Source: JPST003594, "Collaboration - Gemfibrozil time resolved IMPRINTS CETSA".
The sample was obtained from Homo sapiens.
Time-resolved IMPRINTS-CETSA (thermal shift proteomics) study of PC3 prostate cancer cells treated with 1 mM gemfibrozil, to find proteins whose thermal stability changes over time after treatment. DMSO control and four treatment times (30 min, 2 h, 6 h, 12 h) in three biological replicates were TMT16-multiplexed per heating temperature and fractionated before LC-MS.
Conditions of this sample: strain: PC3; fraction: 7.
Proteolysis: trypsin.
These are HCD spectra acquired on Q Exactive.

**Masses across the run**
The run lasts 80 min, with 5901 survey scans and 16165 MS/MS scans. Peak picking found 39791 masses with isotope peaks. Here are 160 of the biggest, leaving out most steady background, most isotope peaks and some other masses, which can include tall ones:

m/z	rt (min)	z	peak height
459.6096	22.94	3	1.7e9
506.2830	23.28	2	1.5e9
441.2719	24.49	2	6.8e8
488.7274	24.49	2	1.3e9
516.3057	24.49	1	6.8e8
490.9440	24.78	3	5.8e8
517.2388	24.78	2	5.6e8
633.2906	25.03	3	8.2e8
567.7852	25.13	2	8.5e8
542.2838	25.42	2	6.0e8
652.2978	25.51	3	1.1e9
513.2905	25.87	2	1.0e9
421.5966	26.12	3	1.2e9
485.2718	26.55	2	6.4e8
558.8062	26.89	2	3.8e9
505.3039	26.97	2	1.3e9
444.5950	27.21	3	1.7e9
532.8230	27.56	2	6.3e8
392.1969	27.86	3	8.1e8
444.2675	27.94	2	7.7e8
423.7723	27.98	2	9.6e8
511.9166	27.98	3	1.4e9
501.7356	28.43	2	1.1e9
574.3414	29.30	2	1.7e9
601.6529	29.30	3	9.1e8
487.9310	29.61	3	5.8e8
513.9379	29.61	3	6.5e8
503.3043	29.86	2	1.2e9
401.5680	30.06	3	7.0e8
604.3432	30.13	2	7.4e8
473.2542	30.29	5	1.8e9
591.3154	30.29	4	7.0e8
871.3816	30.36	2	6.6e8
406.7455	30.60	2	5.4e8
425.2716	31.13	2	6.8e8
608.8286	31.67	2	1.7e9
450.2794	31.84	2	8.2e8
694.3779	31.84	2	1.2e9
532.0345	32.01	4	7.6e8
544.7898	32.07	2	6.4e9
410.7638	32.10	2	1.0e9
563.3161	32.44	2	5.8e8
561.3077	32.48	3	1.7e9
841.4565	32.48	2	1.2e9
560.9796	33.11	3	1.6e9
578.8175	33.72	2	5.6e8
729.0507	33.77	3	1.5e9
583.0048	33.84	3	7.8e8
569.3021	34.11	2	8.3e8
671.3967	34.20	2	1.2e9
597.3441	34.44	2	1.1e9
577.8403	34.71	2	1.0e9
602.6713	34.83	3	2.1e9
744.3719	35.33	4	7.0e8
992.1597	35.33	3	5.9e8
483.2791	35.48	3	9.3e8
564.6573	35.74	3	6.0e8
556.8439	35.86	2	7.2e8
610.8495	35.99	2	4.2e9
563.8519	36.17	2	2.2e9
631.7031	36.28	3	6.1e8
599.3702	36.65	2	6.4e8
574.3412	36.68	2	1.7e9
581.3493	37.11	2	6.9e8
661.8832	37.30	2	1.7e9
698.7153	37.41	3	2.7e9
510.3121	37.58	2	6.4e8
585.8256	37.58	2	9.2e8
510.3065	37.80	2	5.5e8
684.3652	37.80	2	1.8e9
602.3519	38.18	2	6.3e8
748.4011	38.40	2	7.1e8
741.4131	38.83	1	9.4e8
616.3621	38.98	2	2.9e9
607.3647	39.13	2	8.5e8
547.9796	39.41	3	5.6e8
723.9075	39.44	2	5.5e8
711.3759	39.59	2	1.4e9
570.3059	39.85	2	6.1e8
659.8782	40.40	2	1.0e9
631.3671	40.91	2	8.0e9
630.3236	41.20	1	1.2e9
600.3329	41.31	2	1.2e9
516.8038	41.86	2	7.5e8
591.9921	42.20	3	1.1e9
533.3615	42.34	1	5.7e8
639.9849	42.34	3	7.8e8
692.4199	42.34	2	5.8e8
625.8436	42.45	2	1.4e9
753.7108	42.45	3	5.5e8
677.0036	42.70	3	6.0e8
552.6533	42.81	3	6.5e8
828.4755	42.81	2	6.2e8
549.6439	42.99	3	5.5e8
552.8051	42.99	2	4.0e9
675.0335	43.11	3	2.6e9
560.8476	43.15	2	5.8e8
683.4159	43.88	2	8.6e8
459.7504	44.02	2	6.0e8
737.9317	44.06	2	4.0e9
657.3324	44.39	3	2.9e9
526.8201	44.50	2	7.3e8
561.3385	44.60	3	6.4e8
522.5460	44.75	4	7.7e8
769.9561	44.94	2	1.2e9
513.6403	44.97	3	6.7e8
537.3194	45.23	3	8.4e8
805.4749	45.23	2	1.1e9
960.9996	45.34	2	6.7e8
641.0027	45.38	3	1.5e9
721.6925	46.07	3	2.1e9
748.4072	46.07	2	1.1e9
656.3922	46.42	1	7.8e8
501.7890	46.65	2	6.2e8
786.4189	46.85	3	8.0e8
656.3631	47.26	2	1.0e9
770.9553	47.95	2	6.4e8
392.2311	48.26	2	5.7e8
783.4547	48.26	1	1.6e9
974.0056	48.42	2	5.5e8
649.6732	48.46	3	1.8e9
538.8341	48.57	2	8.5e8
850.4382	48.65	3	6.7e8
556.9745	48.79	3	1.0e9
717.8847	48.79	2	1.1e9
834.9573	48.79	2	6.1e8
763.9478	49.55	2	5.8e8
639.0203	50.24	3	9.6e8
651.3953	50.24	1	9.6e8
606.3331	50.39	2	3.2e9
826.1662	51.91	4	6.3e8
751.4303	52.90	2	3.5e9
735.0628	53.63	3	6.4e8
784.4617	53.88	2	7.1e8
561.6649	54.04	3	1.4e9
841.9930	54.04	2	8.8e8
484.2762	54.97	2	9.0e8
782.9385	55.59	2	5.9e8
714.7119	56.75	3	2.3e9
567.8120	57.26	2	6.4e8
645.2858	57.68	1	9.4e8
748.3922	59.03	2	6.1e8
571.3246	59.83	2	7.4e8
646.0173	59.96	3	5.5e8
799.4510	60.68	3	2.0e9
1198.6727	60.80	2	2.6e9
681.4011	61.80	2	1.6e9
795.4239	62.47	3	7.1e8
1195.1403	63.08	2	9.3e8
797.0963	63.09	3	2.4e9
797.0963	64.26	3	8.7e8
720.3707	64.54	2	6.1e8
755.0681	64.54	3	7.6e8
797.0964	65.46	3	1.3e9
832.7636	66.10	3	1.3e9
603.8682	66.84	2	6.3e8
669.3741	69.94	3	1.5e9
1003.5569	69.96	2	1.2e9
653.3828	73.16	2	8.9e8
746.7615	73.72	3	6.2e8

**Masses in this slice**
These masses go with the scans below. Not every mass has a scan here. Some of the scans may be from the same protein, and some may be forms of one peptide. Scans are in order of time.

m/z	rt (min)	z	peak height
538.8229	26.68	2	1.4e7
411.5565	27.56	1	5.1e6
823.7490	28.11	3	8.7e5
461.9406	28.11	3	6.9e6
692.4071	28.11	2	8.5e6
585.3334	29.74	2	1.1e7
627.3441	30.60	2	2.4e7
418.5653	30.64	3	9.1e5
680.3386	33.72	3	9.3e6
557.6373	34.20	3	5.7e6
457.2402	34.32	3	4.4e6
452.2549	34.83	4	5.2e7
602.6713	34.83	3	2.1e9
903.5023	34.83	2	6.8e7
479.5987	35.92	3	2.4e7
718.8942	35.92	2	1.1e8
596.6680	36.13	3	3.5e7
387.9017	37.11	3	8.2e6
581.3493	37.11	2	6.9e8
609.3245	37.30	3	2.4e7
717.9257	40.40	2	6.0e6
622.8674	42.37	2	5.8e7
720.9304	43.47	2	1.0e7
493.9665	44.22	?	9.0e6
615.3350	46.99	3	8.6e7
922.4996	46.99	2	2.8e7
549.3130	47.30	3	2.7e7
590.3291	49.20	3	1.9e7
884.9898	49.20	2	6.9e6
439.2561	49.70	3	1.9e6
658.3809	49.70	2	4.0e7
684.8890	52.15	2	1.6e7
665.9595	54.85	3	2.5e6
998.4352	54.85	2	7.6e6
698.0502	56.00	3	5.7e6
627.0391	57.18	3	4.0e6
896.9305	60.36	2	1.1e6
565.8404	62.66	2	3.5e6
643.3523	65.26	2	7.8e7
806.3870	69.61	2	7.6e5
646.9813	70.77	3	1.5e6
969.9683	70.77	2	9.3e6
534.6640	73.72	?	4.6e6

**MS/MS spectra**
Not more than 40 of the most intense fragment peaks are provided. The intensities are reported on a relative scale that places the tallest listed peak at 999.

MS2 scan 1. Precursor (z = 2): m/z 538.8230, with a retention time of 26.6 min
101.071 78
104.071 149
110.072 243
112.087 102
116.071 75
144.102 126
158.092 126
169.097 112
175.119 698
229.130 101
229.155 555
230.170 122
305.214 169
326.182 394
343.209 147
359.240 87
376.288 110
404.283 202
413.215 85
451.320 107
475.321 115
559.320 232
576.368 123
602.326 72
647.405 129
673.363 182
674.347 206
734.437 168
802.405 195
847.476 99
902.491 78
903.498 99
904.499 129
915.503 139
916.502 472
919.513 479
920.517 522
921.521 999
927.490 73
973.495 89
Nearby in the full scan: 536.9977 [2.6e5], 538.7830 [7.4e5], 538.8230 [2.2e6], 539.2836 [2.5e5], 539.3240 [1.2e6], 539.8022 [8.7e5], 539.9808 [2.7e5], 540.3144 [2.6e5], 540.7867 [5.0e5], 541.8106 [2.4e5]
Rank 1: [TMTpro]-VATASPAR
Confidence in the match: confident
Protein: Omega-amidase NIT2 (NIT2, Q9NQR4)
Matched peaks: 112.087 imm. R-NH3; 158.092 y1-NH3; 175.119 y1; 229.130 y2-NH3; 305.214 whole tag; 326.182 y3-NH3; 343.209 y3; 376.288 a1; 404.283 b1; 413.215 y4-NH3; 475.321 b2; 576.368 b3; 602.326 y6; 647.405 b4; 673.363 y7; 734.437 b5

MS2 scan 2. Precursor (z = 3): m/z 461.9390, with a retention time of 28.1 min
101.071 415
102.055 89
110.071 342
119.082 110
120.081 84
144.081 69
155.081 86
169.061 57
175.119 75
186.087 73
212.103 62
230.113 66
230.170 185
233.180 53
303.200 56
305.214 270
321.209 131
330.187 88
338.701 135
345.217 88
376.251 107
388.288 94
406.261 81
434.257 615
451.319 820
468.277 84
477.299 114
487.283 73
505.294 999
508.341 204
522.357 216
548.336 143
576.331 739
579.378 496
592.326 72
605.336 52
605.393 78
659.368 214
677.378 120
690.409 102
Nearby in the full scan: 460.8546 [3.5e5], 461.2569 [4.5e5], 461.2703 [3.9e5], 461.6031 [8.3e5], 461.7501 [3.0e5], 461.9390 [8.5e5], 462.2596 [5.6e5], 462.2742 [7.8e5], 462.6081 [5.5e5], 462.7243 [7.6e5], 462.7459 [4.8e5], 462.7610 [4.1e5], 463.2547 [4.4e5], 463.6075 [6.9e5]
Rank 1: [TMTpro]-EAATQGAK[TMTpro]
Confidence in the match: confident
Protein: Omega-amidase NIT2 (NIT2, Q9NQR4)
Matched peaks: 101.071 imm. Q; 102.055 imm. E; 186.087 int(QG); 212.103 int(TQ-H2O); 230.113 int(TQ); 305.214 whole tag; 406.261 a1; 434.257 b1; 451.319 y1; 477.299 a2; 487.283 b2-H2O; 505.294 b2; 522.357 y2; 548.336 a3; 576.331 b3; 579.378 y3; 659.368 b4-H2O; 677.378 b4; 690.409 y4-NH3

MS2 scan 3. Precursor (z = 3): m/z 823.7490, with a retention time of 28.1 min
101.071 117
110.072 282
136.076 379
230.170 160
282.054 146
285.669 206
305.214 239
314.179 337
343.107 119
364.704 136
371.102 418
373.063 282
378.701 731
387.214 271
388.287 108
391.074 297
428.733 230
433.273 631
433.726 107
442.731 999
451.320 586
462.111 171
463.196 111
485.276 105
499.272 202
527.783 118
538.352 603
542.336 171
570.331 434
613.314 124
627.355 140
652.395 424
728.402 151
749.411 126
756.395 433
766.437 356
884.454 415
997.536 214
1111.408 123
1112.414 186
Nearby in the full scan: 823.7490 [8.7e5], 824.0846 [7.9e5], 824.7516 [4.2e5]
Rank 1: [TMTpro]-QHGEQLGGGGSGGGGYNNSK[TMTpro]
Confidence in the match: confident
Protein: Pumilio homolog 1 (PUM1, Q14671)
Matched peaks: 101.071 imm. Q; 110.072 imm. H; 136.076 imm. Y; 285.669 b2++; 305.214 whole tag; 314.179 b3++; 378.701 b4++; 433.273 b1; 433.726 b5-H2O++; 442.731 b5++; 451.320 y1; 499.272 b6++; 527.783 b7++; 538.352 y2; 542.336 a2; 570.331 b2; 613.314 b10++; 627.355 b3; 652.395 y3; 728.402 a4; 749.411 y4-NH3; 756.395 b4; 766.437 y4; 884.454 b5; 997.536 b6

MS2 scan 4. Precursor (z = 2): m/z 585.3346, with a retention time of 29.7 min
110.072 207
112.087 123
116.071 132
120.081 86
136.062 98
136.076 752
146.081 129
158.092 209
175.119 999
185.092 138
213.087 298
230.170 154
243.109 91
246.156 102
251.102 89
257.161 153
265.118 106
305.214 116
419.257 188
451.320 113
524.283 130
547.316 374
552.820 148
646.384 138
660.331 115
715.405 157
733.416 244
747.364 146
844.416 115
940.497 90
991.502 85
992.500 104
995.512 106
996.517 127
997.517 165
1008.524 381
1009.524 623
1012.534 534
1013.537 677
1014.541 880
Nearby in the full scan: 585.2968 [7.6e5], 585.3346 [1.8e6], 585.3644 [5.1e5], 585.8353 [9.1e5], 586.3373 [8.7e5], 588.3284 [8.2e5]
Rank 1: [TMTpro]-NQVSYVR
Confidence in the match: confident
Protein: Uncharacterized protein KIAA1143 (KIAA1143, Q96AT1)
Matched peaks: 112.087 imm. R-NH3; 136.076 imm. Y; 158.092 y1-NH3; 175.119 y1; 257.161 y2-NH3; 305.214 whole tag; 419.257 b1; 524.283 y4; 547.316 b2; 646.384 b3; 715.405 b4-H2O; 733.416 b4

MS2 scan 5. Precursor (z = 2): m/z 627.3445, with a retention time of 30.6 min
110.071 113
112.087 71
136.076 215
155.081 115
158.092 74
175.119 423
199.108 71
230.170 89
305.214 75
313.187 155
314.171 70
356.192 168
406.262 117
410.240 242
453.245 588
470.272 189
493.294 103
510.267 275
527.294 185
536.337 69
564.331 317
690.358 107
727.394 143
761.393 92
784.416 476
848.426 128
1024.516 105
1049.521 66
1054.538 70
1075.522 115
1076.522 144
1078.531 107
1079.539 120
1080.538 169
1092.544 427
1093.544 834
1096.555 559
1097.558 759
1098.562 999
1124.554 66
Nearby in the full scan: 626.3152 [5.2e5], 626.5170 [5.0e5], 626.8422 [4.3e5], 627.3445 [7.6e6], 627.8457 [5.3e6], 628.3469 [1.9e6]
Rank 1: [TMTpro]-TSAYGPPTR
Confidence in the match: confident
Protein: WW domain-binding protein 11 (WBP11, Q9Y2W2)
Matched peaks: 112.087 imm. R-NH3; 136.076 imm. Y; 158.092 y1-NH3; 175.119 y1; 305.214 whole tag; 356.192 y3-NH3; 406.262 b1; 453.245 y4-NH3; 470.272 y4; 493.294 b2; 510.267 y5-NH3; 527.294 y5; 536.337 a3; 564.331 b3; 690.358 y6; 727.394 b4; 761.393 y7; 784.416 b5; 848.426 y8

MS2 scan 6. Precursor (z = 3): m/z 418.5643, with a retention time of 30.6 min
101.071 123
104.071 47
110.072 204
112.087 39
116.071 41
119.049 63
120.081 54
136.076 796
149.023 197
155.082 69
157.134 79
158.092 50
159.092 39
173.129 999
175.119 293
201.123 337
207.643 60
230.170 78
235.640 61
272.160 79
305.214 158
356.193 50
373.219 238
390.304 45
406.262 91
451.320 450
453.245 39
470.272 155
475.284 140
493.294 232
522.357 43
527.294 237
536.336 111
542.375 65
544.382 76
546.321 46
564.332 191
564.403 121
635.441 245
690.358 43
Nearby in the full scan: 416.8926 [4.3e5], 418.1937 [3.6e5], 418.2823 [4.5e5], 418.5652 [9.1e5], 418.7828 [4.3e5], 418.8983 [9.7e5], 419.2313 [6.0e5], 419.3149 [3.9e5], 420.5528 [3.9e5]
Same neutral mass as scan 5, in a different charge state and at about the same time. Recurring here: that scan's b1, b2, b3, y1, y4, y5 and y6.
Rank 1: [TMTpro]-TSAYGPPTR
Confidence in the match: confident
Protein: WW domain-binding protein 11 (WBP11, Q9Y2W2)
Matched peaks: 112.087 imm. R-NH3; 136.076 imm. Y; 155.082 int(GP); 158.092 y1-NH3; 175.119 y1; 235.640 y4++; 305.214 whole tag; 356.193 y3-NH3; 373.219 y3; 406.262 b1; 453.245 y4-NH3; 470.272 y4; 475.284 b2-H2O; 493.294 b2; 527.294 y5; 536.336 a3; 546.321 b3-H2O; 564.332 b3; 690.358 y6

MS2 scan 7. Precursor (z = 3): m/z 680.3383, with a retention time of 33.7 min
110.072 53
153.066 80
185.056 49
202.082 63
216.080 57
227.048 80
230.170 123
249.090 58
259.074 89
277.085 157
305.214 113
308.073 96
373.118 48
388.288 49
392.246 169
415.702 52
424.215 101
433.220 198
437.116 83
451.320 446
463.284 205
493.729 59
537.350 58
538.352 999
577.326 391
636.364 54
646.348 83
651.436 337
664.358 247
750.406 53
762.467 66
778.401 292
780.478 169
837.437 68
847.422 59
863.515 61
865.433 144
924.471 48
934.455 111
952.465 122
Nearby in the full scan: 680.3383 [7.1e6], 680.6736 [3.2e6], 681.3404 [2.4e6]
Rank 1: [TMTpro]-SANSNSSC[Carbamidomethyl]M[Oxidation]ELSK[TMTpro]
Confidence in the match: confident
Protein: Phosphoribosyl pyrophosphate synthase-associated protein 2 (PRPSAP2, O60256)
Matched peaks: 202.082 int(NS); 249.090 int(M[Oxidation]E-CO); 259.074 int(M[Oxidation]E-H2O); 277.085 int(M[Oxidation]E); 305.214 whole tag; 308.073 int(C[Carbamidomethyl]M[Oxidation]); 392.246 b1; 437.116 int(C[Carbamidomethyl]M[Oxidation]E); 451.320 y1; 463.284 b2; 538.352 y2; 577.326 b3; 636.364 a4; 646.348 b4-H2O; 651.436 y3; 664.358 b4; 750.406 a5; 762.467 y4-H2O; 778.401 b5; 780.478 y4; 837.437 a6; 847.422 b6-H2O; 863.515 y5-CH4SO; 865.433 b6; 924.471 a7; 934.455 b7-H2O; 952.465 b7

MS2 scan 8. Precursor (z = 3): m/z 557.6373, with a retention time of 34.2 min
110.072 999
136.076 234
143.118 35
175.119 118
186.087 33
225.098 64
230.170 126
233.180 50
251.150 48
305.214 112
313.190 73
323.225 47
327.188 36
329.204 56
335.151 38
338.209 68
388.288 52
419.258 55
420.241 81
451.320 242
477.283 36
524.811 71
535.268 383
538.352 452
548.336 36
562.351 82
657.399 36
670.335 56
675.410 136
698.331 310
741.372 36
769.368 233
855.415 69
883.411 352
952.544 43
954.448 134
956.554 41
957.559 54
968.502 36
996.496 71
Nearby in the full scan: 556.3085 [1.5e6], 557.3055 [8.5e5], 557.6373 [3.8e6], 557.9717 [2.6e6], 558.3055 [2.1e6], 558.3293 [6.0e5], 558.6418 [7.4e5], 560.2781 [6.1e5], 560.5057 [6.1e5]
Rank 1: [TMTpro]-DDYANLHSK[TMTpro]
Confidence in the match: confident
Protein: Geranylgeranyl pyrophosphate synthase (GGPS1, O95749)
Matched peaks: 110.072 imm. H; 136.076 imm. Y; 186.087 int(AN); 225.098 int(HS); 251.150 int(LH); 305.214 whole tag; 329.204 y3-H2O++; 338.209 y3++; 420.241 b1; 451.320 y1; 535.268 b2; 538.352 y2; 657.399 y3-H2O; 670.335 a3; 675.410 y3; 698.331 b3; 741.372 a4; 769.368 b4; 855.415 a5; 883.411 b5; 956.554 y6-NH3; 968.502 a6; 996.496 b6

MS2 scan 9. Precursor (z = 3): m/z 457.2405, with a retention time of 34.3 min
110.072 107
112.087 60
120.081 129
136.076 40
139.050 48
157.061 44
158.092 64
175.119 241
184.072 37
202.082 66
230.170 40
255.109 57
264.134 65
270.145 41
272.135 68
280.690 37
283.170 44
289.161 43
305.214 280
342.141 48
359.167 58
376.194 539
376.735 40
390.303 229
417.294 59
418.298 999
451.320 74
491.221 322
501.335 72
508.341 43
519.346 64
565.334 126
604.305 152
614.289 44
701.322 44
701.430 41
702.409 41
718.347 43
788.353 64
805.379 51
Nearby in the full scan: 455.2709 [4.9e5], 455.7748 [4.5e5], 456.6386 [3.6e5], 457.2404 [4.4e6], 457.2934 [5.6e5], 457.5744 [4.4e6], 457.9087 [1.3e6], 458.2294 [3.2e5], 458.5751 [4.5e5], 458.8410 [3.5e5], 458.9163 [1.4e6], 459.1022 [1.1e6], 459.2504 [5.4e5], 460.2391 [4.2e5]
Rank 1: [TMTpro]-LM[Oxidation]SNLDSNR
Confidence in the match: confident
Protein: Protein S100-A4 (S100A4, P26447)
Matched peaks: 112.087 imm. R-NH3; 158.092 y1-NH3; 175.119 y1; 184.072 int(SN-H2O); 202.082 int(SN); 272.135 y2-NH3; 289.161 y2; 305.214 whole tag; 359.167 y3-NH3; 376.194 y3; 390.303 a1; 418.298 b1; 491.221 y4; 501.335 b2-CH4SO; 565.334 b2; 604.305 y5; 701.322 y6-NH3; 702.409 b4-CH4SO; 718.347 y6; 788.353 y7-NH3; 805.379 y7

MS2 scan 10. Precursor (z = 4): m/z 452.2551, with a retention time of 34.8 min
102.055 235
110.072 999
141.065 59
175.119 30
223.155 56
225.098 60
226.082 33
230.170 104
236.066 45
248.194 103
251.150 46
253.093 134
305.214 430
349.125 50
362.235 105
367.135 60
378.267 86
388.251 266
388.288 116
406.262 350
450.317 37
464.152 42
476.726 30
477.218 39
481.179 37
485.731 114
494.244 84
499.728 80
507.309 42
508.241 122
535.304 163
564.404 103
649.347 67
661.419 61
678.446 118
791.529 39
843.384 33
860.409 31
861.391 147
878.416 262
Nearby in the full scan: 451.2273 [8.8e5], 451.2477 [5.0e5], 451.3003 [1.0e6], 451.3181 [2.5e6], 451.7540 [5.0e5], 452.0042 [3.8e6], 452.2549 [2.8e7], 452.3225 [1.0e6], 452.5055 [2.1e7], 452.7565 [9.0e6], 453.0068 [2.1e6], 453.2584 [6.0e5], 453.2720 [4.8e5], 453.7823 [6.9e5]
Rank 1: [TMTpro]-TENNDHINLK[TMTpro]
Confidence in the match: confident
Protein: Small ubiquitin-related modifier 2 (SUMO2, P61956)
Matched peaks: 102.055 imm. E; 110.072 imm. H; 223.155 int(HI-CO); 225.098 int(DH-CO); 251.150 int(HI); 253.093 int(DH); 305.214 whole tag; 367.135 int(NDH); 378.267 a1; 406.262 b1; 481.179 int(NNDH); 499.728 b6-NH3++; 507.309 a2; 508.241 b6++; 535.304 b2; 564.404 y2; 649.347 b3; 661.419 y3-NH3; 678.446 y3; 791.529 y4; 860.409 b5-H2O; 861.391 b5-NH3; 878.416 b5

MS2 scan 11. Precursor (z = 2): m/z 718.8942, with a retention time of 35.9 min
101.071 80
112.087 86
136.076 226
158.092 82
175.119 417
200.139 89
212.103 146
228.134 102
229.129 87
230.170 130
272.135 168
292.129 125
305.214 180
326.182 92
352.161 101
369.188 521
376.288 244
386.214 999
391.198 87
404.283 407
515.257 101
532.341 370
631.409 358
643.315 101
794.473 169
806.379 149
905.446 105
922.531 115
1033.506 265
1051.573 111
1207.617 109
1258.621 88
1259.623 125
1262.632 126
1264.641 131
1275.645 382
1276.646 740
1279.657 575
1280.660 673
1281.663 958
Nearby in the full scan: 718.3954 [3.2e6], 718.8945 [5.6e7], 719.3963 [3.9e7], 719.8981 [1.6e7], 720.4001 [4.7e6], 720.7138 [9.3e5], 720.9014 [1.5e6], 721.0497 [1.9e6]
Rank 1: [TMTpro]-VQVYQEPNR
Confidence in the match: confident
Protein: Phosphoribosyl pyrophosphate synthase-associated protein 2 (PRPSAP2, O60256)
Matched peaks: 101.071 imm. Q; 112.087 imm. R-NH3; 136.076 imm. Y; 158.092 y1-NH3; 175.119 y1; 200.139 int(QV-CO); 212.103 int(PN); 228.134 int(QV); 272.135 y2-NH3; 292.129 int(YQ); 305.214 whole tag; 369.188 y3-NH3; 376.288 a1; 386.214 y3; 391.198 int(QVY); 404.283 b1; 515.257 y4; 532.341 b2; 631.409 b3; 643.315 y5; 794.473 b4; 806.379 y6; 905.446 y7; 922.531 b5; 1033.506 y8; 1051.573 b6

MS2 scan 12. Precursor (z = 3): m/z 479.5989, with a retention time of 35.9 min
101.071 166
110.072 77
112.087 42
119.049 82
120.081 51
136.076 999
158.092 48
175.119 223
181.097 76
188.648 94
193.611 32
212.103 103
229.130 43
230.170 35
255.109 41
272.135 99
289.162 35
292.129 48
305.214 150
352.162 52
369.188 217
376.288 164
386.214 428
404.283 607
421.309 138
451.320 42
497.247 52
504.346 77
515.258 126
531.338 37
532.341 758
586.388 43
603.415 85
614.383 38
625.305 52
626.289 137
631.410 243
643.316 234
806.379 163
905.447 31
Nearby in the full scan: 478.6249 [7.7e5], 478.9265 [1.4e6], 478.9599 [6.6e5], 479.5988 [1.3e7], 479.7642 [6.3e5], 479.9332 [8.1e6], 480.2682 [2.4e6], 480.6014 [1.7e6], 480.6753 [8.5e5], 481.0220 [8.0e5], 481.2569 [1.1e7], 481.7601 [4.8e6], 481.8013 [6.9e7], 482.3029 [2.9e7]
The same neutral mass as scan 11, at another charge and at about the same time. The peaks in common include scan 11's b2, b3, y1, y3, y4, y5, y6 and y7.
Rank 1: [TMTpro]-VQVYQEPNR
Confidence in the match: confident
Protein: Phosphoribosyl pyrophosphate synthase-associated protein 2 (PRPSAP2, O60256)
Matched peaks: 101.071 imm. Q; 112.087 imm. R-NH3; 136.076 imm. Y; 158.092 y1-NH3; 175.119 y1; 193.611 y3++; 212.103 int(PN); 272.135 y2-NH3; 289.162 y2; 292.129 int(YQ); 305.214 whole tag; 369.188 y3-NH3; 376.288 a1; 386.214 y3; 404.283 b1; 497.247 y4-H2O; 504.346 a2; 515.258 y4; 532.341 b2; 603.415 a3; 614.383 b3-NH3; 625.305 y5-H2O; 626.289 y5-NH3; 631.410 b3; 643.316 y5; 806.379 y6; 905.447 y7

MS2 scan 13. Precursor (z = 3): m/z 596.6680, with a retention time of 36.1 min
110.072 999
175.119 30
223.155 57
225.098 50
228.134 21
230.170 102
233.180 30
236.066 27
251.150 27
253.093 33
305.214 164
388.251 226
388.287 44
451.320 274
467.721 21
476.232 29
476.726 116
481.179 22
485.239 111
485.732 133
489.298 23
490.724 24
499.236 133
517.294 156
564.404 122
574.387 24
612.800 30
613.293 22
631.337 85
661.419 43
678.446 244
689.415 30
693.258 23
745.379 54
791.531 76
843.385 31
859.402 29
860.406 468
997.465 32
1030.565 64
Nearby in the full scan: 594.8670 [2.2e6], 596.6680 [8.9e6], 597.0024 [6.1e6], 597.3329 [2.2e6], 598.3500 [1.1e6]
Against scan 10, this peptide measures about 18.01 Da lighter. Shared peaks include scan 10's y2, y3 and y4. Shifted by that mass, divided by the ion's charge: that scan's b1 to 388.251, b2 to 517.294, b3 to 631.337, b5 to 860.406, b6++ to 499.236.
Rank 1: [TMTpro]-T[Dehydrated]ENNDHINLK[TMTpro]
Confidence in the match: probable
Protein: Small ubiquitin-related modifier 2 (SUMO2, P61956)
Matched peaks: 110.072 imm. H; 223.155 int(HI-CO); 225.098 int(DH-CO); 228.134 int(IN); 251.150 int(HI); 253.093 int(DH); 305.214 whole tag; 388.251 b1; 451.320 y1; 481.179 int(NNDH); 489.298 a2; 490.724 b6-NH3++; 499.236 b6++; 517.294 b2; 564.404 y2; 612.800 b8++; 631.337 b3; 661.419 y3-NH3; 678.446 y3; 745.379 b4; 791.531 y4; 843.385 b5-NH3; 860.406 b5; 997.465 b6

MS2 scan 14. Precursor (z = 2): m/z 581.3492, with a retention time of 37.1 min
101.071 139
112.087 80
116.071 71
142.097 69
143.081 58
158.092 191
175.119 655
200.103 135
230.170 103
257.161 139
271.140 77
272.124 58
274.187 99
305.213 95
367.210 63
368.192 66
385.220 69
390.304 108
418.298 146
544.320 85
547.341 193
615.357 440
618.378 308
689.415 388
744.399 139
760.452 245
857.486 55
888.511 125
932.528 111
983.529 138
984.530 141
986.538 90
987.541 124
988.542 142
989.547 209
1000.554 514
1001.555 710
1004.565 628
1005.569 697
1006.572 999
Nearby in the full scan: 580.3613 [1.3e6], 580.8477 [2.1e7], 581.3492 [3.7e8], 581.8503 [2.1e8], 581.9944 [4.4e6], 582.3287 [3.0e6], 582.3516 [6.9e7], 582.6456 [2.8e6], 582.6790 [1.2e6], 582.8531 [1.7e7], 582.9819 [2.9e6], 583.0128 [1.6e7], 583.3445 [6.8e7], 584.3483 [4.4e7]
Rank 1: [TMTpro]-LEAAAQVR
Confidence in the match: confident
Protein: Puromycin-sensitive aminopeptidase (NPEPPS, P55786) (or a close relative)
Matched peaks: 101.071 imm. Q; 112.087 imm. R-NH3; 158.092 y1-NH3; 175.119 y1; 257.161 y2-NH3; 271.140 int(AAQ); 272.124 int(EAA); 274.187 y2; 305.213 whole tag; 385.220 y3-NH3; 390.304 a1; 418.298 b1; 544.320 y5; 547.341 b2; 615.357 y6; 618.378 b3; 689.415 b4; 744.399 y7; 760.452 b5; 888.511 b6

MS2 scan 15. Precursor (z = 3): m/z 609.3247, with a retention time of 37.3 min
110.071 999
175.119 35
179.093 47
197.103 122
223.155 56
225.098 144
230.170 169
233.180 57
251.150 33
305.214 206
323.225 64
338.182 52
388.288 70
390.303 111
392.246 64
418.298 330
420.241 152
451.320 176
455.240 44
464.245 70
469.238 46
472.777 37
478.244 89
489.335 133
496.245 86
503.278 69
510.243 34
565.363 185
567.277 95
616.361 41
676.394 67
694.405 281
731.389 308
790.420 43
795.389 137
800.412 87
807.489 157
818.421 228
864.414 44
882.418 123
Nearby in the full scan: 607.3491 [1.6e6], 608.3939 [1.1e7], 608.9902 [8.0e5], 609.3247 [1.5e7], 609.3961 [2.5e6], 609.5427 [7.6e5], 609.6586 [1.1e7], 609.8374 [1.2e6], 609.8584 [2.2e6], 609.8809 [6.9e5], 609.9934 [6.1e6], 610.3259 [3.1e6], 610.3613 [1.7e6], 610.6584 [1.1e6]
Rank 1: [TMTpro]-DM[Oxidation]LDSHLENK[TMTpro]
Confidence in the match: confident
Protein: NIF3-like protein 1 (NIF3L1, Q9GZT8)
Matched peaks: 110.071 imm. H; 197.103 int(SH-CO); 223.155 int(HL-CO); 225.098 int(SH); 251.150 int(HL); 305.214 whole tag; 338.182 int(SHL); 392.246 a1; 420.241 b1; 451.320 y1; 472.777 y5++; 503.278 b2-CH4SO; 510.243 b6++; 565.363 y2; 567.277 b2; 616.361 b3-CH4SO; 676.394 y3-H2O; 694.405 y3; 731.389 b4-CH4SO; 795.389 b4; 807.489 y4; 818.421 b5-CH4SO; 864.414 b5-H2O; 882.418 b5

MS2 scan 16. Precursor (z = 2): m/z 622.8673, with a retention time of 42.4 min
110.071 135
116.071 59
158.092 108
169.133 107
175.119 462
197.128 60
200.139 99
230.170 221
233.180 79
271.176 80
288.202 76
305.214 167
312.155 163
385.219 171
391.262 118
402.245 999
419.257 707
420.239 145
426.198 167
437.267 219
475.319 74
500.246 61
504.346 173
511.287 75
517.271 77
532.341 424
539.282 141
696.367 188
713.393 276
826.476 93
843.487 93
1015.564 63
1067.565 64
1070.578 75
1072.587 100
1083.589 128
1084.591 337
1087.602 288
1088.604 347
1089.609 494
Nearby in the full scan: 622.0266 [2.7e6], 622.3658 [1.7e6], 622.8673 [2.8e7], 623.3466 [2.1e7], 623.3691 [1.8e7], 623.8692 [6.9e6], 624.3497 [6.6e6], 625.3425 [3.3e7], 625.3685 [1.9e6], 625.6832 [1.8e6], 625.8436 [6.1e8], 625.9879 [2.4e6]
Rank 1: [TMTpro]-NIPVDNLR
Confidence in the match: confident
Protein: Phosphoribosyl pyrophosphate synthase-associated protein 2 (PRPSAP2, O60256)
Matched peaks: 158.092 y1-NH3; 169.133 int(PV-CO); 175.119 y1; 197.128 int(PV); 271.176 y2-NH3; 288.202 y2; 305.214 whole tag; 312.155 int(PVD); 385.219 y3-NH3; 391.262 a1; 402.245 y3; 419.257 b1; 426.198 int(PVDN); 500.246 y4-NH3; 504.346 a2; 517.271 y4; 532.341 b2; 539.282 int(PVDNL); 696.367 y6-NH3; 713.393 y6; 826.476 y7; 843.487 b5

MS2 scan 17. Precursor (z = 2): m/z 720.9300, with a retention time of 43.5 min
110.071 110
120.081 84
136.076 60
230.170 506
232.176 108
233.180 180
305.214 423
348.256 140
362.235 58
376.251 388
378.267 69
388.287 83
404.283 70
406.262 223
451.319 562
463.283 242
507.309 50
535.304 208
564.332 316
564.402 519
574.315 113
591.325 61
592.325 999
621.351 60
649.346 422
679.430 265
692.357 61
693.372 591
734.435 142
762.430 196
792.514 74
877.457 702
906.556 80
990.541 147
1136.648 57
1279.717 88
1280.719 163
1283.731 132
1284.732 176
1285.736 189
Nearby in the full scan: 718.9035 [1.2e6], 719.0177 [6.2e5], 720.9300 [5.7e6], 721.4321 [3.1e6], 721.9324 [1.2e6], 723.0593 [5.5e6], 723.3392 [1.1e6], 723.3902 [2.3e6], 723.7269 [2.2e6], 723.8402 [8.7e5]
Rank 1: [TMTpro]-TENIDIK[TMTpro]
Confidence in the match: confident
Protein: Geranylgeranyl pyrophosphate synthase (GGPS1, O95749)
Matched peaks: 305.214 whole tag; 378.267 a1; 406.262 b1; 451.319 y1; 507.309 a2; 535.304 b2; 564.402 y2; 621.351 a3; 649.346 b3; 679.430 y3; 734.435 a4; 762.430 b4; 792.514 y4; 877.457 b5; 906.556 y5; 990.541 b6

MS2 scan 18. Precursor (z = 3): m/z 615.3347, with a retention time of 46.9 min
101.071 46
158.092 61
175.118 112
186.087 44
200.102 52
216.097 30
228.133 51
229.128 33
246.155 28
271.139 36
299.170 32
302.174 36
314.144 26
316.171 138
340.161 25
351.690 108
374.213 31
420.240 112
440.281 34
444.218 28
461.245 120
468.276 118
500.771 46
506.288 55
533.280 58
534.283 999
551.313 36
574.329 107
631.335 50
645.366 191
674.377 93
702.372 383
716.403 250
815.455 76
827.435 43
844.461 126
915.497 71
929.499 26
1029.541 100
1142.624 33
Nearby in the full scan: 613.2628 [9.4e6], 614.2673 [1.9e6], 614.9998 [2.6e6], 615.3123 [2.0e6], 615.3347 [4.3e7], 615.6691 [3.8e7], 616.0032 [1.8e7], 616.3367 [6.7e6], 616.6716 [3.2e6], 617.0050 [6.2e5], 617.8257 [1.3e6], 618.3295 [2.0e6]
Rank 1: [TMTpro]-DNPALNAQAALSQAR
Confidence in the match: confident
Protein: Protein ZNRD2 (ZNRD2, O60232)
Matched peaks: 101.071 imm. Q; 158.092 y1-NH3; 175.118 y1; 186.087 int(NA); 200.102 int(AQ); 216.097 int(SQ); 228.133 int(LN); 229.128 y2-NH3; 246.155 y2; 271.139 int(AQA); 299.170 int(ALN); 314.144 int(NAQ); 374.213 y3; 420.240 b1; 444.218 y4-NH3; 461.245 y4; 506.288 a2; 534.283 b2; 574.329 y5; 631.335 b3; 645.366 y6; 674.377 a4; 702.372 b4; 716.403 y7; 815.455 b5; 827.435 y8-NH3; 844.461 y8; 915.497 y9; 929.499 b6; 1029.541 y10; 1142.624 y11

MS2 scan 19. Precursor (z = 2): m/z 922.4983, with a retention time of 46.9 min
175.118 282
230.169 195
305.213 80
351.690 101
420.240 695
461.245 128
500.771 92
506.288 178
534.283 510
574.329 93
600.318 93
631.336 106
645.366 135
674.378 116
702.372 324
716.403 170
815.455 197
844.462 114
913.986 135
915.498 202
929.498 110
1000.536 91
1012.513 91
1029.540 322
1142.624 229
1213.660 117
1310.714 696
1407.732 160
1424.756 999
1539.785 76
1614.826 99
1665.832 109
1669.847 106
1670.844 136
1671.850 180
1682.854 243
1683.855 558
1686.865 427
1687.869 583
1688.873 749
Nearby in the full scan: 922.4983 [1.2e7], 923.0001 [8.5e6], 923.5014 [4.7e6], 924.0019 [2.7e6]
Same neutral mass as scan 18, at another charge and at about the same time. Shared peaks include scan 18's y4, y5, y6, y7, y8, y9, y10 and y11.
Rank 1: [TMTpro]-DNPALNAQAALSQAR
Confidence in the match: confident
Protein: Protein ZNRD2 (ZNRD2, O60232)
Matched peaks: 175.118 y1; 305.213 whole tag; 420.240 b1; 461.245 y4; 506.288 a2; 534.283 b2; 574.329 y5; 631.336 b3; 645.366 y6; 674.378 a4; 702.372 b4; 716.403 y7; 815.455 b5; 844.462 y8; 913.986 parent-NH3++; 915.498 y9; 929.498 b6; 1000.536 b7; 1012.513 y10-NH3; 1029.540 y10; 1142.624 y11; 1213.660 y12; 1310.714 y13; 1407.732 y14-NH3; 1424.756 y14

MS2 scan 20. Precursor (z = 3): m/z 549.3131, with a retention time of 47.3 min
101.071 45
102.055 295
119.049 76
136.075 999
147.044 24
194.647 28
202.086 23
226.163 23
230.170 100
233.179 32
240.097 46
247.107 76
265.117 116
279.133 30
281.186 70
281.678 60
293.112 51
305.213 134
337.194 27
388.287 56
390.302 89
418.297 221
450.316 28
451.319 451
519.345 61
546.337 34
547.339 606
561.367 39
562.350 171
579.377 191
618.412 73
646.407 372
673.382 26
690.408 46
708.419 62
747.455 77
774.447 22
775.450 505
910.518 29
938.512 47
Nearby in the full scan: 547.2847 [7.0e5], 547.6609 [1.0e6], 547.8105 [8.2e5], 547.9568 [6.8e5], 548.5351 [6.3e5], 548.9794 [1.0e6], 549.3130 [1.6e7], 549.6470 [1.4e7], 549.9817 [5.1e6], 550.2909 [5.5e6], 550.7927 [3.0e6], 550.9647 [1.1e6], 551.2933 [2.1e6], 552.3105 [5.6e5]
Rank 1: [TMTpro]-LEVEYEQK[TMTpro]
Confidence in the match: confident
Protein: WW domain-binding protein 11 (WBP11, Q9Y2W2)
Matched peaks: 101.071 imm. Q; 102.055 imm. E; 136.075 imm. Y; 226.163 y1++; 265.117 int(EY-CO); 281.678 y2-NH3++; 293.112 int(EY); 305.213 whole tag; 390.302 a1; 418.297 b1; 451.319 y1; 519.345 a2; 547.339 b2; 561.367 y2-H2O; 562.350 y2-NH3; 579.377 y2; 618.412 a3; 646.407 b3; 690.408 y3-H2O; 708.419 y3; 747.455 a4; 775.450 b4; 910.518 a5; 938.512 b5

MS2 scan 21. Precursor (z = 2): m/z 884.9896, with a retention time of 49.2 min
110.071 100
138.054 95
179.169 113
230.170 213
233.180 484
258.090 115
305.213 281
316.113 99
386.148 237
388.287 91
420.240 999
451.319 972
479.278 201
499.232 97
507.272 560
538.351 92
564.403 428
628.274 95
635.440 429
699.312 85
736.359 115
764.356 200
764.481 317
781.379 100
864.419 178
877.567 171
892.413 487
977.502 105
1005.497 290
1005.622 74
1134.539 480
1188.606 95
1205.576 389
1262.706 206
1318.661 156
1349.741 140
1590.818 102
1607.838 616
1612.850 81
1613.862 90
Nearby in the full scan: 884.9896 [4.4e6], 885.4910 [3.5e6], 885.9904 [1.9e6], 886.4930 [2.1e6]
Rank 1: [TMTpro]-DSPC[Carbamidomethyl]QLEALK[TMTpro]
Confidence in the match: confident
Protein: Ribonuclease inhibitor (RNH1, P13489)
Matched peaks: 258.090 int(PC[Carbamidomethyl]); 305.213 whole tag; 386.148 int(PC[Carbamidomethyl]Q); 420.240 b1; 451.319 y1; 479.278 a2; 499.232 int(PC[Carbamidomethyl]QL); 507.272 b2; 564.403 y2; 628.274 int(PC[Carbamidomethyl]QLE); 635.440 y3; 699.312 int(PC[Carbamidomethyl]QLEA); 736.359 a4; 764.356 b4; 764.481 y4; 864.419 a5; 877.567 y5; 892.413 b5; 977.502 a6; 1005.497 b6; 1005.622 y6; 1134.539 b7; 1205.576 b8; 1262.706 y8; 1318.661 b9; 1349.741 y9

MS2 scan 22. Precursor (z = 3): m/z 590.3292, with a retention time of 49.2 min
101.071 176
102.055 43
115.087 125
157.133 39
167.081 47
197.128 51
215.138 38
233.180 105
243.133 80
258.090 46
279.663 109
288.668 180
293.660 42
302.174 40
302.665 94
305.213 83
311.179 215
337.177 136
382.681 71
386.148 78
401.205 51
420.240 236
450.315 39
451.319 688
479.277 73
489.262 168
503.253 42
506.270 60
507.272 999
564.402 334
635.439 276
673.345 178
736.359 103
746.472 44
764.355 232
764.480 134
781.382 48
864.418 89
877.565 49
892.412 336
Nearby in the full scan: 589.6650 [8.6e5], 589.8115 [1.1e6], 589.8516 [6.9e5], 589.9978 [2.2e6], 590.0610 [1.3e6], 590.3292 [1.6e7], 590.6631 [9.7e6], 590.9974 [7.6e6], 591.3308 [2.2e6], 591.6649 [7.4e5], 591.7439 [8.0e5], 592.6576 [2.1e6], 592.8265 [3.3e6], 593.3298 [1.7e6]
Same neutral mass as scan 21, at another charge and at about the same time. Shared peaks include that scan's b2, b4, b5, y1, y2, y3, y4 and y5.
Rank 1: [TMTpro]-DSPC[Carbamidomethyl]QLEALK[TMTpro]
Confidence in the match: confident
Protein: Ribonuclease inhibitor (RNH1, P13489)
Matched peaks: 101.071 imm. Q; 102.055 imm. E; 215.138 int(LE-CO); 243.133 int(LE); 258.090 int(PC[Carbamidomethyl]); 305.213 whole tag; 386.148 int(PC[Carbamidomethyl]Q); 420.240 b1; 451.319 y1; 479.277 a2; 489.262 b2-H2O; 507.272 b2; 564.402 y2; 635.439 y3; 736.359 a4; 746.472 y4-H2O; 764.355 b4; 764.480 y4; 864.418 a5; 877.565 y5; 892.412 b5

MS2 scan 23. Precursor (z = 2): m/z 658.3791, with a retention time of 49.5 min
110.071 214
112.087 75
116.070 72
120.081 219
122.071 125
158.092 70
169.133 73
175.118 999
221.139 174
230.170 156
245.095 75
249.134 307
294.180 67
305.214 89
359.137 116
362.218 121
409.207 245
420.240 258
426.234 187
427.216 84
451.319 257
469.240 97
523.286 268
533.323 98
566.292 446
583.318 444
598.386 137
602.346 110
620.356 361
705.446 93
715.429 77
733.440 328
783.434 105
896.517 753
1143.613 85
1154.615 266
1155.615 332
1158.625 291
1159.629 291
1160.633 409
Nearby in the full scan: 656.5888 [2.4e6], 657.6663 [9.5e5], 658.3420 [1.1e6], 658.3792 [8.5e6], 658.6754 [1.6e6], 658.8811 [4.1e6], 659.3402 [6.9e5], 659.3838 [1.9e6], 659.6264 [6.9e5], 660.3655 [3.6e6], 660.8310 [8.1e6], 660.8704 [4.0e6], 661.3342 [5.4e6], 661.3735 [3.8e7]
Rank 1: [TMTpro]-DLSLPPVDR
Confidence in the match: confident
Protein: Puromycin-sensitive aminopeptidase (NPEPPS, P55786)
Matched peaks: 112.087 imm. R-NH3; 158.092 y1-NH3; 175.118 y1; 294.180 int(PPV); 305.214 whole tag; 409.207 int(PPVD); 420.240 b1; 469.240 y4-NH3; 533.323 b2; 566.292 y5-NH3; 583.318 y5; 602.346 b3-H2O; 620.356 b3; 705.446 a4; 715.429 b4-H2O; 733.440 b4; 783.434 y7; 896.517 y8

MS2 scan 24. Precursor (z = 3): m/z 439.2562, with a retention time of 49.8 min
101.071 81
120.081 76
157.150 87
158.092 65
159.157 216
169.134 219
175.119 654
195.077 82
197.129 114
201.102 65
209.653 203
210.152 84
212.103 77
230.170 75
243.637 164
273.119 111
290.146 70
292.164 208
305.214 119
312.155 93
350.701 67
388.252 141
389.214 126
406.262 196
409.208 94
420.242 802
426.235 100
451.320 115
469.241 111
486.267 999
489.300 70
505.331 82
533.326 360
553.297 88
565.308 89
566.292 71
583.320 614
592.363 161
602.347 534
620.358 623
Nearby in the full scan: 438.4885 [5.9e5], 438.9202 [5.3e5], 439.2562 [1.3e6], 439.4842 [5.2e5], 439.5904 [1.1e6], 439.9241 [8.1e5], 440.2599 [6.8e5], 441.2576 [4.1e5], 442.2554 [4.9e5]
The same neutral mass as scan 23, in a different charge state and at about the same time. Shared peaks include that scan's b1, b2, b3, y1 and y5.
Rank 1: [TMTpro]-DLSLPPVDR
Confidence in the match: confident
Protein: Puromycin-sensitive aminopeptidase (NPEPPS, P55786)
Matched peaks: 158.092 y1-NH3; 169.134 int(PV-CO); 175.119 y1; 197.129 int(PV); 243.637 y4++; 273.119 y2-NH3; 290.146 y2; 292.164 y5++; 305.214 whole tag; 312.155 int(PVD); 389.214 y3; 409.208 int(PPVD); 420.242 b1; 469.241 y4-NH3; 486.267 y4; 505.331 a2; 533.326 b2; 565.308 y5-H2O; 566.292 y5-NH3; 583.320 y5; 592.363 a3; 602.347 b3-H2O; 620.358 b3

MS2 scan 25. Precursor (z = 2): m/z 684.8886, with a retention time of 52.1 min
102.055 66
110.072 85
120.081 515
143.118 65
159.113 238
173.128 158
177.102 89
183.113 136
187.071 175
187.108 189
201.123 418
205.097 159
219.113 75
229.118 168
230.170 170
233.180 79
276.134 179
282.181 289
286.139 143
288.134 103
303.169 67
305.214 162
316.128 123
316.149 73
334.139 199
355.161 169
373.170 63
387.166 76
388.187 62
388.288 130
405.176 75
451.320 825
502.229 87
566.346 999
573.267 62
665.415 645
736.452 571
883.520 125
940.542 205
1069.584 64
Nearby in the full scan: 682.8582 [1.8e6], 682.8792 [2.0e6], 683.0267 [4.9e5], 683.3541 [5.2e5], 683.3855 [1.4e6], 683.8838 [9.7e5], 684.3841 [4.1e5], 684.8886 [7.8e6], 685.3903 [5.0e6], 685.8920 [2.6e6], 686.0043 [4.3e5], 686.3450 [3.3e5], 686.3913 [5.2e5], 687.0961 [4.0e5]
Rank 1: LSVEGFAVDK[TMTpro]
Confidence in the match: confident
Protein: Puromycin-sensitive aminopeptidase (NPEPPS, P55786)
Matched peaks: 102.055 imm. E; 120.081 imm. F; 159.113 int(SV-CO); 173.128 a2; 177.102 int(GF-CO); 183.113 b2-H2O; 187.071 int(EG); 187.108 int(SV); 201.123 b2; 205.097 int(GF); 219.113 int(FA); 229.118 int(VE); 276.134 int(GFA); 282.181 b3-H2O; 286.139 int(VEG); 305.214 whole tag; 316.128 int(EGF-H2O); 316.149 int(SVE); 334.139 int(EGF); 373.170 int(SVEG); 405.176 int(EGFA); 451.320 y1; 566.346 y2; 665.415 y3; 736.452 y4; 883.520 y5; 940.542 y6; 1069.584 y7

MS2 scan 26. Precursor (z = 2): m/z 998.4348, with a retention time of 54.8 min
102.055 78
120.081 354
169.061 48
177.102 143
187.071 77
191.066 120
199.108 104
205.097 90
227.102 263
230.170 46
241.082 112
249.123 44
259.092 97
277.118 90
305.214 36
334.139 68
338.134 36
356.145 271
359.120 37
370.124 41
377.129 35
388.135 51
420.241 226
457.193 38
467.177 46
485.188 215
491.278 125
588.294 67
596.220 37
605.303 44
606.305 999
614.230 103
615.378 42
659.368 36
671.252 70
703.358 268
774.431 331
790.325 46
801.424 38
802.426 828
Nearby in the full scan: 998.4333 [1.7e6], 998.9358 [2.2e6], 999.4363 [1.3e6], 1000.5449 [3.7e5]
Rank 1: [TMTpro]-DADPVPEEEEGFEGGD
Confidence in the match: probable
Protein: Drebrin (DBN1, Q16643)
Matched peaks: 102.055 imm. E; 120.081 imm. F; 177.102 int(GF-CO); 187.071 int(AD); 191.066 y2; 199.108 int(PE-CO); 205.097 int(GF); 227.102 int(PE); 241.082 int(EE-H2O); 249.123 int(FE-CO); 259.092 int(EE); 277.118 int(FE); 305.214 whole tag; 334.139 int(EGF); 338.134 int(PEE-H2O); 356.145 int(PEE); 359.120 y4-H2O; 370.124 int(EEE-H2O); 377.129 y4; 388.135 int(EEE); 420.241 b1; 485.188 int(PEEE); 491.278 b2; 588.294 b3-H2O; 606.305 b3; 614.230 int(PEEEE); 671.252 int(PEEEEG); 703.358 b4; 774.431 a5; 802.426 b5

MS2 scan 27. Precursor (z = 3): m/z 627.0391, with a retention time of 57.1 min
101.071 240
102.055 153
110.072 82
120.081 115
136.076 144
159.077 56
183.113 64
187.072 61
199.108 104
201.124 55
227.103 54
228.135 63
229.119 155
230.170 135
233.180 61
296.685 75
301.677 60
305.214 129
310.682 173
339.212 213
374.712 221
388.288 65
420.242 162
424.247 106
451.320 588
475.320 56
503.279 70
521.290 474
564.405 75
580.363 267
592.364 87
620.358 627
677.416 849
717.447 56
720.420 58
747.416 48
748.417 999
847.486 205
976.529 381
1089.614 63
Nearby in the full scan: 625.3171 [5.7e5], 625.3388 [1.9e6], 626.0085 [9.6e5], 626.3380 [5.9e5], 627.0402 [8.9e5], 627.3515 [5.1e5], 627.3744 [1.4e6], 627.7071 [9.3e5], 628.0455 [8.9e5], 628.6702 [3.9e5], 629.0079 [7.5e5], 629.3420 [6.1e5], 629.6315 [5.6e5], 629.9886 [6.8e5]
Rank 1: [TMTpro]-DTVQVELIPEK[TMTpro]
Confidence in the match: confident
Protein: Sorting nexin-8 (SNX8, Q9Y5X2)
Matched peaks: 101.071 imm. Q; 102.055 imm. E; 183.113 int(TV-H2O); 199.108 int(PE-CO); 201.124 int(TV); 227.103 int(PE); 228.135 int(VQ); 229.119 int(VE); 305.214 whole tag; 339.212 y3++; 420.242 b1; 451.320 y1; 503.279 b2-H2O; 521.290 b2; 580.363 y2; 592.364 a3; 620.358 b3; 677.416 y3; 720.420 a4; 748.417 b4; 847.486 b5; 976.529 b6; 1089.614 b7

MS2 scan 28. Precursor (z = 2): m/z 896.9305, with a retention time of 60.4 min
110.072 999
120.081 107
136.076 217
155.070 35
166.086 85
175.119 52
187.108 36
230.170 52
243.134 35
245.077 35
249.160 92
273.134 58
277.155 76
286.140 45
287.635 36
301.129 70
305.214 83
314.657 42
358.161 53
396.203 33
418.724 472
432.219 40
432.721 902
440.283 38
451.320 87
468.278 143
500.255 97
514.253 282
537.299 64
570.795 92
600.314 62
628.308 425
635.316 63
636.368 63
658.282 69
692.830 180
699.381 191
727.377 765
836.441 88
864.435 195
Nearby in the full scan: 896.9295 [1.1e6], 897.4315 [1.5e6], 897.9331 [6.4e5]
Rank 1: [TMTpro]-YC[Carbamidomethyl]VHYLEDVGSF
Confidence in the match: confident
Protein: Geranylgeranyl pyrophosphate synthase (GGPS1, O95749)
Matched peaks: 110.072 imm. H; 120.081 imm. F; 136.076 imm. Y; 166.086 y1; 243.134 int(LE); 245.077 int(ED); 249.160 int(YL-CO); 273.134 int(HY-CO); 277.155 int(YL); 301.129 int(HY); 305.214 whole tag; 358.161 int(LED); 440.283 a1; 468.278 b1; 570.795 b6++; 600.314 a2; 628.308 b2; 635.316 b7++; 692.830 b8++; 699.381 a3; 727.377 b3; 836.441 a4; 864.435 b4

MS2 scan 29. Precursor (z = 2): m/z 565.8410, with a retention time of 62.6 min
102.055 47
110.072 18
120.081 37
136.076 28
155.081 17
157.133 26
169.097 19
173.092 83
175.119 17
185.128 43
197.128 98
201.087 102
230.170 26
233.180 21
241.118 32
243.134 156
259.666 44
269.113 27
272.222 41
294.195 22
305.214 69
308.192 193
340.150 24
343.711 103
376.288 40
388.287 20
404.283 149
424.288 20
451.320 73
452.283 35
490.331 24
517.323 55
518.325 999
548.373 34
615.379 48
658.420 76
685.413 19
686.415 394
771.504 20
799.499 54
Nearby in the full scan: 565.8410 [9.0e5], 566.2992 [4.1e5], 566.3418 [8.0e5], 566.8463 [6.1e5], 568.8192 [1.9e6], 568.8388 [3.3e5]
Rank 1: [TMTpro]-VNPALAEL
Confidence in the match: probable
Protein: Ribonuclease inhibitor (RNH1, P13489)
Matched peaks: 102.055 imm. E; 157.133 int(AL-CO); 169.097 int(PA); 173.092 int(AE-CO); 185.128 int(AL); 201.087 int(AE); 243.134 y2-H2O; 305.214 whole tag; 376.288 a1; 404.283 b1; 490.331 a2; 518.325 b2; 615.379 b3; 658.420 a4; 686.415 b4; 771.504 a5; 799.499 b5

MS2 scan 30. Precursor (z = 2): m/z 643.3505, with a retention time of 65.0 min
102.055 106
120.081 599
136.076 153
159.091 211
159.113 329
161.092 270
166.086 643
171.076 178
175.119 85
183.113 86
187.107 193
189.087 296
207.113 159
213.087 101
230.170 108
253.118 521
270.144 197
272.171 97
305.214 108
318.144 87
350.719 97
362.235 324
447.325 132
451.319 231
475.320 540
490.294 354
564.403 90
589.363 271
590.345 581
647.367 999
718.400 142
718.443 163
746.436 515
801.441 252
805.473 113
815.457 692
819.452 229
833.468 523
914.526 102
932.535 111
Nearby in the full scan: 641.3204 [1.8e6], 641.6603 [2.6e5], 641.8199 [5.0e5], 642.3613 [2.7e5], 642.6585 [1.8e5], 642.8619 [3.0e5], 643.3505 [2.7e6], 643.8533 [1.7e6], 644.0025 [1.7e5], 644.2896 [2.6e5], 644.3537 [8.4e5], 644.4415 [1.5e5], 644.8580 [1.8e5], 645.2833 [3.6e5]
Rank 1: [TMTpro]-GIDGVSVTSF
Confidence in the match: confident
Protein: NIF3-like protein 1 (NIF3L1, Q9GZT8)
Matched peaks: 120.081 imm. F; 159.113 int(VS-CO); 161.092 int(TS-CO); 166.086 y1; 171.076 int(TS-H2O); 187.107 int(VS); 189.087 int(TS); 253.118 y2; 305.214 whole tag; 362.235 b1; 447.325 a2; 475.320 b2; 590.345 b3; 647.367 b4; 718.443 a5; 746.436 b5; 805.473 a6; 815.457 b6-H2O; 833.468 b6; 914.526 b7-H2O; 932.535 b7

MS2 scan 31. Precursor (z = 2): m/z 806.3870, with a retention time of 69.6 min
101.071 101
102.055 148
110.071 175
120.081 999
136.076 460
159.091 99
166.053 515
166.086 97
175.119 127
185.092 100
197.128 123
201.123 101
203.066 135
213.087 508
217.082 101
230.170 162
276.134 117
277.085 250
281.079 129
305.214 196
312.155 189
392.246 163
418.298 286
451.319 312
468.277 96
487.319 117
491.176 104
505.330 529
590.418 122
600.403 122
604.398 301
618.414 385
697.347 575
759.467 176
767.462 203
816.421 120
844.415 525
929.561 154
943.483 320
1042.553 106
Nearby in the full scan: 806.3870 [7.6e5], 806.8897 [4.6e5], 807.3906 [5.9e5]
Rank 1: [TMTpro]-YNDFVVFQEM[Oxidation]
Confidence in the match: confident
Protein: Sorting nexin-8 (SNX8, Q9Y5X2)
Matched peaks: 101.071 imm. Q; 102.055 imm. E; 120.081 imm. F; 136.076 imm. Y; 166.053 y1; 276.134 int(FQ); 277.085 y2-H2O; 305.214 whole tag; 468.277 b1; 697.347 b3; 816.421 a4; 844.415 b4; 943.483 b5; 1042.553 b6

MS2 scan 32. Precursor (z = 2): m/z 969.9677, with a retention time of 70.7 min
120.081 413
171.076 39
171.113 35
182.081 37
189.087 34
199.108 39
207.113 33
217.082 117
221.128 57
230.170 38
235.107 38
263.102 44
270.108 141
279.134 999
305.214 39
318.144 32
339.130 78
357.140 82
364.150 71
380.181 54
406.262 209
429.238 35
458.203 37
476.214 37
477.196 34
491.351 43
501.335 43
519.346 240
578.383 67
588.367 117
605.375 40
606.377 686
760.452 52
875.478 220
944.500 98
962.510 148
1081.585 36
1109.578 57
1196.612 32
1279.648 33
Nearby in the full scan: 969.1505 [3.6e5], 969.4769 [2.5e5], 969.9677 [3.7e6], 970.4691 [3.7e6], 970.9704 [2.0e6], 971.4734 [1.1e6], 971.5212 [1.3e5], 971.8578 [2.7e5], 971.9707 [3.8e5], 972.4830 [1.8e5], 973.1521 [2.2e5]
Rank 1: [TMTpro]-TLSPGDSFSTFDTPY
Confidence in the match: confident
Protein: Omega-amidase NIT2 (NIT2, Q9NQR4)
Matched peaks: 120.081 imm. F; 171.076 int(ST-H2O); 171.113 int(TP-CO); 182.081 y1; 189.087 int(ST); 199.108 int(TP); 207.113 int(SF-CO); 217.082 int(DT); 235.107 int(SF); 263.102 int(FD); 270.108 int(PGD); 279.134 y2; 305.214 whole tag; 357.140 int(SPGD); 364.150 int(TFD); 380.181 y3; 406.262 b1; 477.196 y4-H2O; 491.351 a2; 501.335 b2-H2O; 519.346 b2; 578.383 a3; 588.367 b3-H2O; 606.377 b3; 760.452 b5; 875.478 b6; 944.500 b7-H2O; 962.510 b7; 1081.585 a8; 1109.578 b8; 1196.612 b9; 1279.648 b10-H2O

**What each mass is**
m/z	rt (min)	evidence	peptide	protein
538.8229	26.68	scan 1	[TMTpro]-VATASPAR	NIT2
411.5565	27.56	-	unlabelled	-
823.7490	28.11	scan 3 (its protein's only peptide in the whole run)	[TMTpro]-QHGEQLGGGGSGGGGYNNSK[TMTpro]	PUM1 (rests on one peptide)
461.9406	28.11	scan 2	[TMTpro]-EAATQGAK[TMTpro]	NIT2
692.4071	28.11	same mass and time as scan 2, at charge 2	[TMTpro]-EAATQGAK[TMTpro]	NIT2
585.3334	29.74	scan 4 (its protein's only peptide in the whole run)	[TMTpro]-NQVSYVR	KIAA1143 (rests on one peptide)
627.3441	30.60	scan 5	[TMTpro]-TSAYGPPTR	WBP11
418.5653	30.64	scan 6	[TMTpro]-TSAYGPPTR	WBP11
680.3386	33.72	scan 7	[TMTpro]-SANSNSSC[Carbamidomethyl]M[Oxidation]ELSK[TMTpro]	PRPSAP2
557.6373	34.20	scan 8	[TMTpro]-DDYANLHSK[TMTpro]	GGPS1
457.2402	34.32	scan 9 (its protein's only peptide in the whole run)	[TMTpro]-LM[Oxidation]SNLDSNR	S100A4 (rests on one peptide)
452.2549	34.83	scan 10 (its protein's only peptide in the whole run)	[TMTpro]-TENNDHINLK[TMTpro]	SUMO2 (rests on one peptide)
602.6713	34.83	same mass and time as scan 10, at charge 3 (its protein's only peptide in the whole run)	[TMTpro]-TENNDHINLK[TMTpro]	SUMO2 (rests on one peptide)
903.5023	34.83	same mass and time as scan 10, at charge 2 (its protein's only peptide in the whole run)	[TMTpro]-TENNDHINLK[TMTpro]	SUMO2 (rests on one peptide)
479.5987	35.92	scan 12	[TMTpro]-VQVYQEPNR	PRPSAP2
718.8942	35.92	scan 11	[TMTpro]-VQVYQEPNR	PRPSAP2
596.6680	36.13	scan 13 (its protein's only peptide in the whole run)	[TMTpro]-T[Dehydrated]ENNDHINLK[TMTpro]	SUMO2 (rests on one peptide)
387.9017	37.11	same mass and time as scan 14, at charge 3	[TMTpro]-LEAAAQVR	NPEPPS (or a close relative)
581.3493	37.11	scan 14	[TMTpro]-LEAAAQVR	NPEPPS (or a close relative)
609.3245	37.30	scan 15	[TMTpro]-DM[Oxidation]LDSHLENK[TMTpro]	NIF3L1
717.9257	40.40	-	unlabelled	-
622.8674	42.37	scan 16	[TMTpro]-NIPVDNLR	PRPSAP2
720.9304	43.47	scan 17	[TMTpro]-TENIDIK[TMTpro]	GGPS1
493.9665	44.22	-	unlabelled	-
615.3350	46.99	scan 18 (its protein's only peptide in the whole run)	[TMTpro]-DNPALNAQAALSQAR	ZNRD2 (rests on one peptide)
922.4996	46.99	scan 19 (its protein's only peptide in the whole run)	[TMTpro]-DNPALNAQAALSQAR	ZNRD2 (rests on one peptide)
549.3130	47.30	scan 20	[TMTpro]-LEVEYEQK[TMTpro]	WBP11
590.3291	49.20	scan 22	[TMTpro]-DSPC[Carbamidomethyl]QLEALK[TMTpro]	RNH1
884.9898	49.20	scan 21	[TMTpro]-DSPC[Carbamidomethyl]QLEALK[TMTpro]	RNH1
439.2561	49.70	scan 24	[TMTpro]-DLSLPPVDR	NPEPPS
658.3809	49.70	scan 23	[TMTpro]-DLSLPPVDR	NPEPPS
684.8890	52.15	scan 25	LSVEGFAVDK[TMTpro]	NPEPPS
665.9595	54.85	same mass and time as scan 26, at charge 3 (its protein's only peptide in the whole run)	[TMTpro]-DADPVPEEEEGFEGGD	DBN1 (rests on one peptide)
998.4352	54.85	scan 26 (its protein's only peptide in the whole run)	[TMTpro]-DADPVPEEEEGFEGGD	DBN1 (rests on one peptide)
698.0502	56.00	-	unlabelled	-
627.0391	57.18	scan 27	[TMTpro]-DTVQVELIPEK[TMTpro]	SNX8
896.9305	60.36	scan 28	[TMTpro]-YC[Carbamidomethyl]VHYLEDVGSF	GGPS1
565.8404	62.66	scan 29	[TMTpro]-VNPALAEL	RNH1
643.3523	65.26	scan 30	[TMTpro]-GIDGVSVTSF	NIF3L1
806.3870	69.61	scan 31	[TMTpro]-YNDFVVFQEM[Oxidation]	SNX8
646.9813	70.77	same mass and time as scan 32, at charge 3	[TMTpro]-TLSPGDSFSTFDTPY	NIT2
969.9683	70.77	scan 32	[TMTpro]-TLSPGDSFSTFDTPY	NIT2
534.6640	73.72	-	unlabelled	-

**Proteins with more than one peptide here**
- Scans 1, 2 and 32: 3 peptides of Omega-amidase NIT2 (NIT2, Q9NQR4). These scans cover residues 30-37, 131-145 and 203-210 of its 276 residues.
- Scans 5, 6 and 20: 2 peptides of WW domain-binding protein 11 (WBP11, Q9Y2W2). These scans cover residues 110-117 and 170-178 of its 641 residues.
- Scans 7, 11, 12 and 16: 3 peptides of Phosphoribosyl pyrophosphate synthase-associated protein 2 (PRPSAP2, O60256). These scans cover residues 24-36, 49-57 and 157-164 of its 369 residues.
- Scans 8, 17 and 28: 3 peptides of Geranylgeranyl pyrophosphate synthase (GGPS1, O95749). These scans cover residues 188-196, 238-244 and 246-257 of its 300 residues.
- Scans 14, 23, 24 and 25: 3 peptides of Puromycin-sensitive aminopeptidase (NPEPPS, P55786). These scans cover residues 80-87, 607-615 and 854-863 of its 919 residues. 1 of the peptides could also come from a close relative.
- Scans 15 and 30: 2 peptides of NIF3-like protein 1 (NIF3L1, Q9GZT8). These scans cover residues 188-197 and 352-361 of its 377 residues.
- Scans 21, 22 and 29: 2 peptides of Ribonuclease inhibitor (RNH1, P13489). These scans cover residues 54-61 and 196-205 of its 461 residues.
- Scans 27 and 31: 2 peptides of Sorting nexin-8 (SNX8, Q9Y5X2). These scans cover residues 75-85 and 110-119 of its 465 residues.